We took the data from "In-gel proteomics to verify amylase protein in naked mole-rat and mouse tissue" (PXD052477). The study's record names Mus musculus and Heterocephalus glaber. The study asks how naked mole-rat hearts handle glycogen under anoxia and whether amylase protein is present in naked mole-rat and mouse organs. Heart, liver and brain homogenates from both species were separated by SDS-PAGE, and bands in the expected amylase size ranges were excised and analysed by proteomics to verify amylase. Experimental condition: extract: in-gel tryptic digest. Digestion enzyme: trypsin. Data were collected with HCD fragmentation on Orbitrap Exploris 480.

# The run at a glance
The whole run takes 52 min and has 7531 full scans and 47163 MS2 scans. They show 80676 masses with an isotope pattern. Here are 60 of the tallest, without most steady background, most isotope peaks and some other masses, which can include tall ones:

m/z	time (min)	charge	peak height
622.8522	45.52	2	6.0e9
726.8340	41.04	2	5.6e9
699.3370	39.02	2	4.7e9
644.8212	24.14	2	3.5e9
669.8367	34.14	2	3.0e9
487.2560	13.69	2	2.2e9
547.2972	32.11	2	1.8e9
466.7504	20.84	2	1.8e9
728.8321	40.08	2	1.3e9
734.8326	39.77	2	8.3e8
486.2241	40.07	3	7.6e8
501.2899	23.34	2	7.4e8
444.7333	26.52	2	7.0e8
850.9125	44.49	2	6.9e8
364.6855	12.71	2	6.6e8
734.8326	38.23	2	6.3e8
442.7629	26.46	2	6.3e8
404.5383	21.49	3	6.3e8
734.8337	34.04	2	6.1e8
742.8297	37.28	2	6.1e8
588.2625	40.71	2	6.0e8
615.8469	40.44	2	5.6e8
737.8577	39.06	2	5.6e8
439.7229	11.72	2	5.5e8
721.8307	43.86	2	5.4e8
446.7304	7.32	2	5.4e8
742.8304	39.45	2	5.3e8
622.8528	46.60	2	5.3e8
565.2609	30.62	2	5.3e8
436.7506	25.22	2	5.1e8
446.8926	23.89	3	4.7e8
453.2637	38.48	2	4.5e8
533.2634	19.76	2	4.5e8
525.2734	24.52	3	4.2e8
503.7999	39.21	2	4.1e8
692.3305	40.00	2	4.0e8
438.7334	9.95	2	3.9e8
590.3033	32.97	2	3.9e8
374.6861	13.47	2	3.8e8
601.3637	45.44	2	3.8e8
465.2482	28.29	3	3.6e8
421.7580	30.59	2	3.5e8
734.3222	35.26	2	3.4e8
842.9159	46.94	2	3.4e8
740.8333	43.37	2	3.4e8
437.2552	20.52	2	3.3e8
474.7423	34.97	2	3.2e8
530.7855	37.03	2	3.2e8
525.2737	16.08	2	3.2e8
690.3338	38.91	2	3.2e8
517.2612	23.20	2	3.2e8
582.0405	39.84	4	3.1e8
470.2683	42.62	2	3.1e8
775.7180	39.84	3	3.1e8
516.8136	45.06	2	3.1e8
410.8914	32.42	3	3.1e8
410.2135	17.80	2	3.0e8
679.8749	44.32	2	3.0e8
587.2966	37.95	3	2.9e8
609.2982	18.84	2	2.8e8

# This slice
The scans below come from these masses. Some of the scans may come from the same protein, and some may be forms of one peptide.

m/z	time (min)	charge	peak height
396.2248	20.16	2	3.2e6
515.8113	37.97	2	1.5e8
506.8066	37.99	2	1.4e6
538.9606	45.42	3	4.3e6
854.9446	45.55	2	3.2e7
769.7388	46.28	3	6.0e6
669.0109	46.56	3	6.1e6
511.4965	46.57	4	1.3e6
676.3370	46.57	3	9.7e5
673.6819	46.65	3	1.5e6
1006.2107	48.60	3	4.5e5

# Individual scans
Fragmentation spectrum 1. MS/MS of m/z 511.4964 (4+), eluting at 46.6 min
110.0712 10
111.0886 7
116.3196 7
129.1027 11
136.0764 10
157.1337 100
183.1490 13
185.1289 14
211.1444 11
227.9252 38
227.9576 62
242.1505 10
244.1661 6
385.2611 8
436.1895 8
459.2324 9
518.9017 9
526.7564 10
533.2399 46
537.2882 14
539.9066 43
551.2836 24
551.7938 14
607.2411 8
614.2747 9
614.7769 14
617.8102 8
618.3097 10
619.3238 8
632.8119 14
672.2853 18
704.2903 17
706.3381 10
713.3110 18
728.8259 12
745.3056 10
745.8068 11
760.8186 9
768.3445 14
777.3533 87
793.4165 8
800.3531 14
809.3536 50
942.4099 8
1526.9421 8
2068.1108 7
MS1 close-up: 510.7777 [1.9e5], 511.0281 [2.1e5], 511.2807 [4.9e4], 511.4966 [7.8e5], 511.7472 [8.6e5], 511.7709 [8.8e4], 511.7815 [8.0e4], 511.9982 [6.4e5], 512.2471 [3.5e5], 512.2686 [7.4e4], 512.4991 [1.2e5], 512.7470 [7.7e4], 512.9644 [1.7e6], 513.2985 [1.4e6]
Peptide: AIGAIPLIQGEYM(+15.99)VPC(+57.02)EK and a calcium ion in place of two protons (+37.947 Da), position not fixed by the fragments
Est. probability: 40%
Competing matches: something unlisted [60%]
From: Cathepsin D (CTSD, A0A0P6JIT4, Heterocephalus glaber), if the peptide is right
Ion assignments: [(129.1027, "y1-18"), (136.0764, "immonium Y"), (157.1337, "a2"), (185.1289, "b2"), (242.1505, "b3"), (436.1895, "y3"), (533.2399, "y4"), (672.2853, "y11-64^2+"), (704.2903, "y11^2+"), (777.3533, "y13-64^2+"), (800.3531, "y13-18^2+"), (809.3536, "y13^2+"), (942.4099, "y7")]

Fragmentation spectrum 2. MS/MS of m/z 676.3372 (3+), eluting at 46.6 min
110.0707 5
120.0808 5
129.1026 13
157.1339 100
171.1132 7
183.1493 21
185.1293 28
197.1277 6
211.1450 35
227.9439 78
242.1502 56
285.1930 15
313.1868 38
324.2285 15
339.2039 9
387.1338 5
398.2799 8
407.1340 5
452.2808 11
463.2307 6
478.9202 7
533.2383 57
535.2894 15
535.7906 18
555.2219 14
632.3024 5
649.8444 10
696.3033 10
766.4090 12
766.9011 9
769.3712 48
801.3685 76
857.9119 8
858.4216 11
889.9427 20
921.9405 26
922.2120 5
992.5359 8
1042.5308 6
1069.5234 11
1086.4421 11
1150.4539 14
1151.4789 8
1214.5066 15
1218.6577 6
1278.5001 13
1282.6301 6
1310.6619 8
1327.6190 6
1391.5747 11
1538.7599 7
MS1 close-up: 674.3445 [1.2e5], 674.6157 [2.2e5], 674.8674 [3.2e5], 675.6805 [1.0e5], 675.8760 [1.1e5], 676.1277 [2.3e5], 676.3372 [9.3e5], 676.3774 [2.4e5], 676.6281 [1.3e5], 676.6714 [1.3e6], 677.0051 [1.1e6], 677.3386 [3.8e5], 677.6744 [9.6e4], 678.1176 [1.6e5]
Peptide: AIGAIPLIQGEYM(+15.99)VPC(+57.02)EK, carrying a sodium ion in place of a proton (+21.982 Da) at an undetermined site
Est. probability: 90%
Competing matches: nothing close
From: Cathepsin D (CTSD, A0A0P6JIT4, Heterocephalus glaber)
Ion assignments: [(129.1026, "y1-18"), (157.1339, "a2"), (171.1132, "internal-IG"), (183.1493, "internal-IP-28"), (185.1293, "b2"), (197.1277, "internal-VP"), (211.1450, "internal-IP"), (242.1502, "b3"), (285.1930, "a4"), (313.1868, "b4"), (324.2285, "internal-IPL"), (339.2039, "internal-GAIP"), (387.1338, "internal-PC(+57.02)E"), (533.2383, "y4"), (632.3024, "y5"), (696.3033, "y11^2+"), (769.3712, "y13-64^2+"), (801.3685, "y13^2+"), (857.9119, "y14^2+"), (889.9427, "y16-64^2+"), (921.9405, "y16^2+"), (1150.4539, "y9"), (1214.5066, "y10-64"), (1278.5001, "y10")]

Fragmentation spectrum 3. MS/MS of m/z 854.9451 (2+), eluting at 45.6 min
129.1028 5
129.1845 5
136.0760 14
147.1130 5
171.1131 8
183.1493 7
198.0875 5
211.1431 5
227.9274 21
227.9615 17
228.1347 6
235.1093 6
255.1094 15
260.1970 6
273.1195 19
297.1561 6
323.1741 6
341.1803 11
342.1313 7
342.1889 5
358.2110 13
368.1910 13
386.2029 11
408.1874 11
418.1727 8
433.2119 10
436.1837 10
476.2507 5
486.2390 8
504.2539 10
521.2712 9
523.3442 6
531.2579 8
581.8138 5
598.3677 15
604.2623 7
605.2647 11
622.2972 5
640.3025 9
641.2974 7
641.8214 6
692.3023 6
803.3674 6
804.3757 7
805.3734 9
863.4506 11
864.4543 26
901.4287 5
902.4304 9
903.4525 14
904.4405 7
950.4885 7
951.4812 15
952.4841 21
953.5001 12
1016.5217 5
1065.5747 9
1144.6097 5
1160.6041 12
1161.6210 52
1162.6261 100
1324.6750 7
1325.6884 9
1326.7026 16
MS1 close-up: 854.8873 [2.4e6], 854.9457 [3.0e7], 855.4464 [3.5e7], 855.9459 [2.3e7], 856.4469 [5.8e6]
Peptide: LGGSAYPLSPEDYVLK
Est. probability: 90%
Competing matches: nothing close
From: Cathepsin D (CTSD, A0A0P6JIT4, Heterocephalus glaber)
Ion assignments: [(129.1028, "y1-18"), (136.0760, "immonium Y"), (147.1130, "y1"), (171.1131, "b2"), (228.1347, "b3"), (260.1970, "y2"), (297.1561, "b4-18"), (358.2110, "a5"), (368.1910, "b5-18"), (386.2029, "b5"), (531.2579, "b6-18"), (863.4506, "y7"), (950.4885, "y8")]

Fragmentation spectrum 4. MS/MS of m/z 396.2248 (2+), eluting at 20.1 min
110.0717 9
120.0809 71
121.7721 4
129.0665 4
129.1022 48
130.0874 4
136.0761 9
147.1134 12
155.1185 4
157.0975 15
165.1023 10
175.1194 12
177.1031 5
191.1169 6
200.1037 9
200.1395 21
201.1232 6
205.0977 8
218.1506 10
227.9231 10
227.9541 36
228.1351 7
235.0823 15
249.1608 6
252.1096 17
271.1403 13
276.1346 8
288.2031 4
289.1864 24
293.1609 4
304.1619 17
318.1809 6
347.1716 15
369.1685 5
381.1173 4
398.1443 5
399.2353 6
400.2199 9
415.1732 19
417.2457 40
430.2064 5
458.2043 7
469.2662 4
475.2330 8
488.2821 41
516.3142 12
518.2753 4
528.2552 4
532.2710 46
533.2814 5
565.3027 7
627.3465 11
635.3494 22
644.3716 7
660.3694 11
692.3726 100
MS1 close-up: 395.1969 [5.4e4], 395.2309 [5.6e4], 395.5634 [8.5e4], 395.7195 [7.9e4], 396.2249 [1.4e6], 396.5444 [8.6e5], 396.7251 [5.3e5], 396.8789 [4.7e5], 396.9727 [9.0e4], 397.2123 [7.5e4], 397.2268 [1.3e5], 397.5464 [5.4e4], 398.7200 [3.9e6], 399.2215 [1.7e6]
Peptide: VGFAQAAK
Est. probability: 99%
Competing matches: nothing close
From: Cathepsin D (CTSD, A0A0P6JIT4, Heterocephalus glaber)
Ion assignments: [(120.0809, "immonium F"), (129.1022, "a2"), (130.0874, "y1-17"), (147.1134, "y1"), (157.0975, "b2"), (177.1031, "internal-GF-28"), (200.1037, "internal-AQ"), (200.1395, "y2-18"), (201.1232, "y2-17"), (205.0977, "internal-GF"), (218.1506, "y2"), (271.1403, "internal-AQA"), (276.1346, "internal-GFA"), (289.1864, "y3"), (304.1619, "b3"), (318.1809, "y6^2+"), (347.1716, "internal-FAQ"), (399.2353, "y4-18"), (400.2199, "y4-17"), (417.2457, "y4"), (488.2821, "y5"), (635.3494, "y6"), (692.3726, "y7")]
Probably co-isolated: NHYLKDIER, 3+, precursor 396.54. Ions: y1 175.1194, b2 252.1096, b3 415.1732, b4 528.2552, y4 532.2710, y5 660.3694

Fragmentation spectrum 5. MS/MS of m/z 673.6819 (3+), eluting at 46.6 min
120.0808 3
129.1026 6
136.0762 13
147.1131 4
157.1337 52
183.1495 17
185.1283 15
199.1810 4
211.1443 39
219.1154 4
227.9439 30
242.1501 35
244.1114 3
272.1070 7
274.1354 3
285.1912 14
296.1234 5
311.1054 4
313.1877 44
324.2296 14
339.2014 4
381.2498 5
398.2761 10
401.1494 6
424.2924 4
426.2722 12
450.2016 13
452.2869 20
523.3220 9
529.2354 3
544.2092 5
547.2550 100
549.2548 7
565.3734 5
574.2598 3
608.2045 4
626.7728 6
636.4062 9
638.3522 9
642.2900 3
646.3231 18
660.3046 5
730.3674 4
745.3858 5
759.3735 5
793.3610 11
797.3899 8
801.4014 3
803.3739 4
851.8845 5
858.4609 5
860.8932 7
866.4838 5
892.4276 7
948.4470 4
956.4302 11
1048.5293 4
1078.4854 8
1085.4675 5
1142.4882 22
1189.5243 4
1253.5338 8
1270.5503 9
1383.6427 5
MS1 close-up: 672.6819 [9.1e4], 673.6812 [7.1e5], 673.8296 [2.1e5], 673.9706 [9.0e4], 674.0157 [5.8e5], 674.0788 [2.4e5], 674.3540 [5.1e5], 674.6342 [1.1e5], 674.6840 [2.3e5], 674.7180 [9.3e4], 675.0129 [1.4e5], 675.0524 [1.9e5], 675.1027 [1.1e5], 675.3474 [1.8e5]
Compared with scan 2, this peptide measures about 7.97 Da lighter. Recurring here: that scan's b2, b3 and b4. Moved by the same mass, divided by the ion's charge: scan 2's y9 to 1142.4882, y10 to 1270.5503, y13^2+ to 797.3899.
Peptide: AIGAIPLIQGEYM(+15.99)VPC(+71.04)EK
Est. probability: 75%
Competing matches: something unlisted [25%]
From: Cathepsin D (CTSD, A0A0P6JIT4, Heterocephalus glaber), if the peptide is right
Ion assignments: [(129.1026, "y1-18"), (136.0762, "immonium Y"), (147.1131, "y1"), (157.1337, "a2"), (183.1495, "internal-IP-28"), (185.1283, "b2"), (211.1443, "internal-IP"), (242.1501, "b3"), (244.1114, "internal-PC(+71.04)-28"), (272.1070, "internal-PC(+71.04)"), (274.1354, "y4^2+"), (285.1912, "a4"), (311.1054, "internal-YM(+15.99)"), (313.1877, "b4"), (324.2296, "internal-IPL"), (339.2014, "internal-GAIP"), (398.2761, "a5"), (401.1494, "internal-PC(+71.04)E"), (426.2722, "b5"), (450.2016, "y3"), (452.2869, "internal-PLIQ"), (523.3220, "b6"), (547.2550, "y4"), (626.7728, "y10-18^2+"), (636.4062, "b7"), (638.3522, "internal-PLIQGE"), (646.3231, "y5"), (793.3610, "y6"), (797.3899, "y13^2+"), (892.4276, "y7-64"), (956.4302, "y7"), (1078.4854, "y9-64"), (1085.4675, "y8"), (1142.4882, "y9"), (1253.5338, "y10-17"), (1270.5503, "y10"), (1383.6427, "y11")]

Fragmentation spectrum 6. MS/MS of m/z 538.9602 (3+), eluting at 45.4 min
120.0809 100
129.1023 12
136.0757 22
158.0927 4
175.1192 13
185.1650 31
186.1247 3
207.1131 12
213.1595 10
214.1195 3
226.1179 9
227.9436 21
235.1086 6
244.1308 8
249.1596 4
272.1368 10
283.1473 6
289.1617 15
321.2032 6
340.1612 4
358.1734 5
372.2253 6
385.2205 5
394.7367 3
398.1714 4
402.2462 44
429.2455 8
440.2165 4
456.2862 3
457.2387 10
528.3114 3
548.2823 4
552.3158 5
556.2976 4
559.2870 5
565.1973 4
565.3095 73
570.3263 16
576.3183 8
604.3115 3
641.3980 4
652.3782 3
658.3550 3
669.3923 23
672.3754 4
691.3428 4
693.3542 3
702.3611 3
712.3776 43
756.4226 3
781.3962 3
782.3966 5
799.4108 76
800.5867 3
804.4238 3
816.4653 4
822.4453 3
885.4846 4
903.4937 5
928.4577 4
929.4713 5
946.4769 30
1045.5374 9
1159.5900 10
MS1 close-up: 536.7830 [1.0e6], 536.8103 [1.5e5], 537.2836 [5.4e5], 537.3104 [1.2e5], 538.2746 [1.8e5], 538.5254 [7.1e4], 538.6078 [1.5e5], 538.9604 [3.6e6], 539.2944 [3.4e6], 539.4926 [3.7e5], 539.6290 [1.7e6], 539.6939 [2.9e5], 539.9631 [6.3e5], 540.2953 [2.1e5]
Peptide: LVDKNVFSFYLNR
Est. probability: 99%
Competing matches: nothing close
From: Cathepsin D (CTSD, A0A0P6JIT4, Heterocephalus glaber)
Ion assignments: [(120.0809, "immonium F"), (136.0757, "immonium Y"), (158.0927, "y1-17"), (175.1192, "y1"), (185.1650, "a2"), (186.1247, "internal-NV-28"), (207.1131, "internal-FS-28"), (213.1595, "b2"), (214.1195, "internal-NV"), (235.1086, "internal-FS"), (244.1308, "internal-DK"), (272.1368, "y2-17"), (289.1617, "y2"), (358.1734, "internal-DKN"), (385.2205, "y3-17"), (398.1714, "internal-SFY"), (402.2462, "y3"), (456.2862, "b4"), (457.2387, "internal-VDKN"), (548.2823, "y4-17"), (552.3158, "b5-18"), (565.3095, "y4"), (570.3263, "b5"), (641.3980, "a6"), (669.3923, "b6"), (712.3776, "y5"), (781.3962, "y6-18"), (799.4108, "y6"), (816.4653, "b7"), (885.4846, "b8-18"), (903.4937, "b8"), (946.4769, "y7"), (1045.5374, "y8"), (1159.5900, "y9")]

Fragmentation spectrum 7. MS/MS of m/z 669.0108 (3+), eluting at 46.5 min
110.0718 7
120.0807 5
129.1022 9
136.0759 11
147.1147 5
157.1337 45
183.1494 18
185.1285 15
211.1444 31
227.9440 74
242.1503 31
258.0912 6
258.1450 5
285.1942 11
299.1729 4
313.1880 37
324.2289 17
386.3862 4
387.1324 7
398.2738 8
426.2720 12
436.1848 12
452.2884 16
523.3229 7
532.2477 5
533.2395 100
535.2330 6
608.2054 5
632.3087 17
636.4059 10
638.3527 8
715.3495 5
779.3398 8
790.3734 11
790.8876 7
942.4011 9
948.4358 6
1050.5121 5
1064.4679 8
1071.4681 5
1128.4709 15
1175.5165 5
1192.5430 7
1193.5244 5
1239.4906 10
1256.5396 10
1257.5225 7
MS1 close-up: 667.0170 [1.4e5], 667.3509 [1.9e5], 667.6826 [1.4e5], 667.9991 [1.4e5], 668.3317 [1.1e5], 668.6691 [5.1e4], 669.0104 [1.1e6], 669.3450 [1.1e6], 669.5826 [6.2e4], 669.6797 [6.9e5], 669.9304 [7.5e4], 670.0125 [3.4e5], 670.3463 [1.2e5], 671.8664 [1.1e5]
Compared with scan 2, this peptide measures about 21.98 Da lighter. Recurring here: that scan's b2, b3, b4, y4 and y5. Moved by the same mass, divided by the ion's charge: scan 2's y9 to 1128.4709, y10 to 1256.5396, y13^2+ to 790.3734.
Peptide: AIGAIPLIQGEYM(+15.99)VPC(+57.02)EK
Est. probability: 99%
Competing matches: nothing close
From: Cathepsin D (CTSD, A0A0P6JIT4, Heterocephalus glaber)
Ion assignments: [(129.1022, "y1-18"), (136.0759, "immonium Y"), (147.1147, "y1"), (157.1337, "a2"), (183.1494, "internal-IP-28"), (185.1285, "b2"), (211.1444, "internal-IP"), (242.1503, "b3"), (258.0912, "internal-PC(+57.02)"), (258.1450, "y2-18"), (285.1942, "a4"), (299.1729, "internal-IQG"), (313.1880, "b4"), (324.2289, "internal-IPL"), (387.1324, "internal-PC(+57.02)E"), (398.2738, "a5"), (426.2720, "b5"), (436.1848, "y3"), (452.2884, "internal-PLIQ"), (523.3229, "b6"), (533.2395, "y4"), (632.3087, "y5"), (636.4059, "b7"), (638.3527, "internal-PLIQGE"), (715.3495, "y6-64"), (779.3398, "y6"), (790.3734, "y13^2+"), (942.4011, "y7"), (1064.4679, "y9-64"), (1071.4681, "y8"), (1128.4709, "y9"), (1239.4906, "y10-17"), (1256.5396, "y10")]

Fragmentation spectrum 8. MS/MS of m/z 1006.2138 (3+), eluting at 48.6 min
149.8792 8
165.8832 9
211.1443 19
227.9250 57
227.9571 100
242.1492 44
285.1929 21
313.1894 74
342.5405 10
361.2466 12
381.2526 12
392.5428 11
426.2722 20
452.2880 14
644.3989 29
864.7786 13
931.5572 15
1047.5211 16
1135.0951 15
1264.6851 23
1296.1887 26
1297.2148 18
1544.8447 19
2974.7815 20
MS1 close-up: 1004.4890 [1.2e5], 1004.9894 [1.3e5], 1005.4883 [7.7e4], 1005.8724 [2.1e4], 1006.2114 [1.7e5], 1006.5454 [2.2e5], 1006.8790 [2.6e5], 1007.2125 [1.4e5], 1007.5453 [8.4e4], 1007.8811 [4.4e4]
Compared with scan 7, this peptide measures about 1011.61 Da heavier. Recurring here: scan 7's b3, b4 and b5. Shifted by that mass, divided by the ion's charge: that scan's y4 to 1544.8447 (y14 here), y13^2+ to 1296.1887 (y23^2+ here).
Peptide: AIGAIPLIQGEYM(+15.99)VPC(+57.02)EKVSSLPSVTLK
Est. probability: 90%
Competing matches: nothing close
From: Cathepsin D (CTSD, A0A0P6JIT4, Heterocephalus glaber)
Ion assignments: [(242.1492, "b3"), (285.1929, "a4"), (313.1894, "b4"), (361.2466, "y3"), (426.2722, "b5"), (452.2880, "internal-PLIQ"), (644.3989, "y6"), (931.5572, "y9"), (1296.1887, "y23^2+"), (1544.8447, "y14")]

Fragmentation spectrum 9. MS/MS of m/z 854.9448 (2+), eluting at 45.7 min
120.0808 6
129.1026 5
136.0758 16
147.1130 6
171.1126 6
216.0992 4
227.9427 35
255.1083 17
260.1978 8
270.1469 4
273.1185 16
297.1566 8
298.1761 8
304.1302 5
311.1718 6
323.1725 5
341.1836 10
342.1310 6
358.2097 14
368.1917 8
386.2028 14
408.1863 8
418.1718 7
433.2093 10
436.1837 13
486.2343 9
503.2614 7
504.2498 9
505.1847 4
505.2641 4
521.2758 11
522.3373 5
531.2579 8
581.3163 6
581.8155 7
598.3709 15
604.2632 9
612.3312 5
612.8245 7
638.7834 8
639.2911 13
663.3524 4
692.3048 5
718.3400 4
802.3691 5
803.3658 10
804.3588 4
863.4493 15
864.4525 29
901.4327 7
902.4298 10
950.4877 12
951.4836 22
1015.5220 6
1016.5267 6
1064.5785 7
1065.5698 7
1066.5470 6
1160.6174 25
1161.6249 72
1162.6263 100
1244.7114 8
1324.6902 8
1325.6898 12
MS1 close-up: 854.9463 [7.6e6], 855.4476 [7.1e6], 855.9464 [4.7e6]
Same precursor as scan 3 and at about the same time. Shared peaks include scan 3's b2, b5, y1, y2, y7 and y8.
Peptide: LGGSAYPLSPEDYVLK
Est. probability: 99%
Competing matches: nothing close
From: Cathepsin D (CTSD, A0A0P6JIT4, Heterocephalus glaber)
Ion assignments: [(129.1026, "y1-18"), (136.0758, "immonium Y"), (147.1130, "y1"), (171.1126, "b2"), (260.1978, "y2"), (297.1566, "b4-18"), (358.2097, "a5"), (368.1917, "b5-18"), (386.2028, "b5"), (531.2579, "b6-18"), (863.4493, "y7"), (950.4877, "y8"), (1160.6174, "y10")]

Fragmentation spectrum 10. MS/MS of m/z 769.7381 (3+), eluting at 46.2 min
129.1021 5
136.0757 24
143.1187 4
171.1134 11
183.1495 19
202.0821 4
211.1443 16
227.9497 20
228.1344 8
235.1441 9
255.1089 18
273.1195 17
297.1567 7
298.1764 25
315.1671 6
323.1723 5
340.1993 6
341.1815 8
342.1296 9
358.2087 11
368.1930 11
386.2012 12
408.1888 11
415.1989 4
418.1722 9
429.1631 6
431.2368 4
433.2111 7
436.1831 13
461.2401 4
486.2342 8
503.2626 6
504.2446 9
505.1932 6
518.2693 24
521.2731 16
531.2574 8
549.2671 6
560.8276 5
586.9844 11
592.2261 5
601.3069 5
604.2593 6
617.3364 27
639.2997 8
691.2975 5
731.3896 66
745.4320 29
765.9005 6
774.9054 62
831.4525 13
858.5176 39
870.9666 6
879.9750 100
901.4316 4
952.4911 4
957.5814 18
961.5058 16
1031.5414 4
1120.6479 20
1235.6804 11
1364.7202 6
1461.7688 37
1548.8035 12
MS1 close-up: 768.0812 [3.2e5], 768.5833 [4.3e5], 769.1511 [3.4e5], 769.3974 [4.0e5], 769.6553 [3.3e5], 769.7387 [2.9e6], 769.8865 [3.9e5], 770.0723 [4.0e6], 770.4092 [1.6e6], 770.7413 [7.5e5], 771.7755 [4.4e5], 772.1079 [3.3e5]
Against scan 3, the neutral mass is about 598.32 Da heavier. Shared peaks include scan 3's b2, b3 and b5. Shifted by that mass: scan 3's y1 to 745.4320 (y7 here), y2 to 858.5176 (y8 here), y7 to 1461.7688 (y13 here), y8 to 1548.8035 (y14 here).
Peptide: LGGSAYPLSPEDYVLKVSQAGR
Est. probability: 99%
Competing matches: nothing close
From: Cathepsin D (CTSD, A0A0P6JIT4, Heterocephalus glaber)
Ion assignments: [(136.0757, "immonium Y"), (143.1187, "a2"), (171.1134, "b2"), (183.1495, "internal-PL-28"), (202.0821, "internal-GGS"), (211.1443, "internal-PL"), (228.1344, "b3"), (273.1195, "internal-GGSA"), (297.1567, "b4-18"), (298.1764, "internal-PLS"), (315.1671, "b4"), (342.1296, "internal-PED"), (358.2087, "a5"), (368.1930, "b5-18"), (386.2012, "b5"), (429.1631, "internal-SPED"), (431.2368, "y4"), (461.2401, "internal-YPLS"), (505.1932, "internal-PEDY"), (518.2693, "y5"), (521.2731, "a6"), (531.2574, "b6-18"), (549.2671, "b6"), (560.8276, "y10^2+"), (604.2593, "internal-PEDYV"), (617.3364, "y6"), (639.2997, "internal-PLSPED"), (731.3896, "y13^2+"), (745.4320, "y7"), (765.9005, "y14-18^2+"), (774.9054, "y14^2+"), (831.4525, "y15^2+"), (858.5176, "y8"), (870.9666, "y16-18^2+"), (879.9750, "y16^2+"), (957.5814, "y9"), (961.5058, "y17^2+"), (1031.5414, "y19-18^2+"), (1120.6479, "y10"), (1235.6804, "y11"), (1364.7202, "y12"), (1461.7688, "y13"), (1548.8035, "y14")]

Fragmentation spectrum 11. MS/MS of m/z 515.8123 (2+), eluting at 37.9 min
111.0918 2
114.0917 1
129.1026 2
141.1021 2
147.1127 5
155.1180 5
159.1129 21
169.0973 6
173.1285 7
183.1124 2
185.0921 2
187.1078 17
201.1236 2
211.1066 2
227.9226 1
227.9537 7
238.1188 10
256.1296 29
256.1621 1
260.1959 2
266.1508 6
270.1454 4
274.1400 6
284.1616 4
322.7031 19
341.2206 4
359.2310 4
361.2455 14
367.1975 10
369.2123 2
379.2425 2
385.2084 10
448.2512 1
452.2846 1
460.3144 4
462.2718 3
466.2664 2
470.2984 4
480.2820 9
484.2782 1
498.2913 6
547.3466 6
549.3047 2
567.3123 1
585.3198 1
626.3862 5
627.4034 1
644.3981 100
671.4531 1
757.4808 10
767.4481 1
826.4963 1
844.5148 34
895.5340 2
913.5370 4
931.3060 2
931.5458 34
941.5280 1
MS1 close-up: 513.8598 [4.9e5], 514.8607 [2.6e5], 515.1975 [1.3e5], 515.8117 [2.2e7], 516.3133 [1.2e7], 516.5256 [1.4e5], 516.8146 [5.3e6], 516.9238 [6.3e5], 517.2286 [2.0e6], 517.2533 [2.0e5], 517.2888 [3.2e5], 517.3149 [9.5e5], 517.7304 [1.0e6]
Compared with scan 8, the neutral mass is about 1986.01 Da lighter. Shared peaks include scan 8's y3, y6 and y9.
Peptide: VSSLPSVTLK
Est. probability: 99%
Competing matches: nothing close
From: Cathepsin D (CTSD, A0A0P6JIT4, Heterocephalus glaber)
Ion assignments: [(129.1026, "y1-18"), (147.1127, "y1"), (159.1129, "a2"), (169.0973, "b2-18"), (173.1285, "internal-SL-28"), (183.1124, "internal-SL-18"), (185.0921, "internal-PS"), (187.1078, "b2"), (201.1236, "internal-SL"), (256.1296, "b3-18"), (260.1959, "y2"), (266.1508, "internal-PSV-18"), (274.1400, "b3"), (284.1616, "internal-PSV"), (322.7031, "y6^2+"), (361.2455, "y3"), (369.2123, "b4-18"), (379.2425, "y7^2+"), (385.2084, "internal-SSLP"), (460.3144, "y4"), (466.2664, "b5-18"), (484.2782, "b5"), (498.2913, "internal-PSVTL"), (547.3466, "y5"), (626.3862, "y6-18"), (644.3981, "y6"), (757.4808, "y7"), (826.4963, "y8-18"), (844.5148, "y8"), (913.5370, "y9-18"), (931.5458, "y9")]

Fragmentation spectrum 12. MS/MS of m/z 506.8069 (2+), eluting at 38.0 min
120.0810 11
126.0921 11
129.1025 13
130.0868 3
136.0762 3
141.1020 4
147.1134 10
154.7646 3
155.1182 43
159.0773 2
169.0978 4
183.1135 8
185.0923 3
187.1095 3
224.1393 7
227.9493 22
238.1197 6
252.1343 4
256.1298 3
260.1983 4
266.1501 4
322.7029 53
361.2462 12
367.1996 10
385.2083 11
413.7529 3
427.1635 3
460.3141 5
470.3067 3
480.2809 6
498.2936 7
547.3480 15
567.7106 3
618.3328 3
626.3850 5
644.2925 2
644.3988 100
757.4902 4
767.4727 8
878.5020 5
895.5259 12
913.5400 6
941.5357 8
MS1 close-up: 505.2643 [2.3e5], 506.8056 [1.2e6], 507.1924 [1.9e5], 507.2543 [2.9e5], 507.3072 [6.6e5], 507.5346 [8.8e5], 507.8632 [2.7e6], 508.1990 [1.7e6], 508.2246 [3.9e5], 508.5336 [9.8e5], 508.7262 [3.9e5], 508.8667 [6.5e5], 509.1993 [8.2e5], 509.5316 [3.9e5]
Against scan 11, this peptide measures about 18.01 Da lighter. The peaks in common include that scan's y1, y2, y3, y4, y5, y6, y6^2+ and y7. Moved by the same mass: that scan's b3 to 256.1298, y9 to 913.5400.
Peptide: VSS(-18.01)LPSVTLK
Est. probability: 80%
Competing matches: VS(-18.01)SLPSVTLK [5%]
From: Cathepsin D (CTSD, A0A0P6JIT4, Heterocephalus glaber)
Ion assignments, taking the likeliest candidate: [(129.1025, "y1-18"), (130.0868, "y1-17"), (147.1134, "y1"), (155.1182, "internal-S(-18.01)L-28"), (169.0978, "b2-18"), (183.1135, "internal-S(-18.01)L"), (185.0923, "internal-PS"), (187.1095, "b2"), (238.1197, "b3-18"), (256.1298, "b3"), (260.1983, "y2"), (322.7029, "y6^2+"), (361.2462, "y3"), (367.1996, "internal-SS(-18.01)LP"), (385.2083, "internal-PSVT"), (413.7529, "y8^2+"), (460.3141, "y4"), (498.2936, "prec-17^2+"), (547.3480, "y5"), (626.3850, "y6-18"), (644.3988, "y6"), (757.4902, "y7"), (895.5259, "y9-18"), (913.5400, "y9")]

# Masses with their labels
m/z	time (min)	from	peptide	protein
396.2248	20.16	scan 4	VGFAQAAK	CTSD
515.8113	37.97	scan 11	VSSLPSVTLK	CTSD
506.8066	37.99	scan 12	VSS(-18.01)LPSVTLK (site uncertain)	CTSD
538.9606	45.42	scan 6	LVDKNVFSFYLNR	CTSD
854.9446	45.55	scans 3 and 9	LGGSAYPLSPEDYVLK	CTSD
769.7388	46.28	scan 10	LGGSAYPLSPEDYVLKVSQAGR	CTSD
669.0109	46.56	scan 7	AIGAIPLIQGEYM(+15.99)VPC(+57.02)EK	CTSD
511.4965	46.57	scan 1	AIGAIPLIQGEYM(+15.99)VPC(+57.02)EK, carrying a calcium ion in place of two protons (+37.947 Da) at an undetermined site (only a guess)	CTSD, if the peptide is right
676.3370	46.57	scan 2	AIGAIPLIQGEYM(+15.99)VPC(+57.02)EK, carrying a sodium ion in place of a proton (+21.982 Da) at an undetermined site	CTSD
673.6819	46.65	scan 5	AIGAIPLIQGEYM(+15.99)VPC(+71.04)EK (uncertain)	CTSD, if the peptide is right
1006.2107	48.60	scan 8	AIGAIPLIQGEYM(+15.99)VPC(+57.02)EKVSSLPSVTLK	CTSD

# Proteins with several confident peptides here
- Scans 2, 3, 4, 6, 7, 8, 9, 10, 11 and 12: 7 peptides of Cathepsin D (CTSD, A0A0P6JIT4, Heterocephalus glaber). These scans cover residues 221-233, 312-361 and 402-409 of its 410 residues. Scans 1 and 5 may belong here too.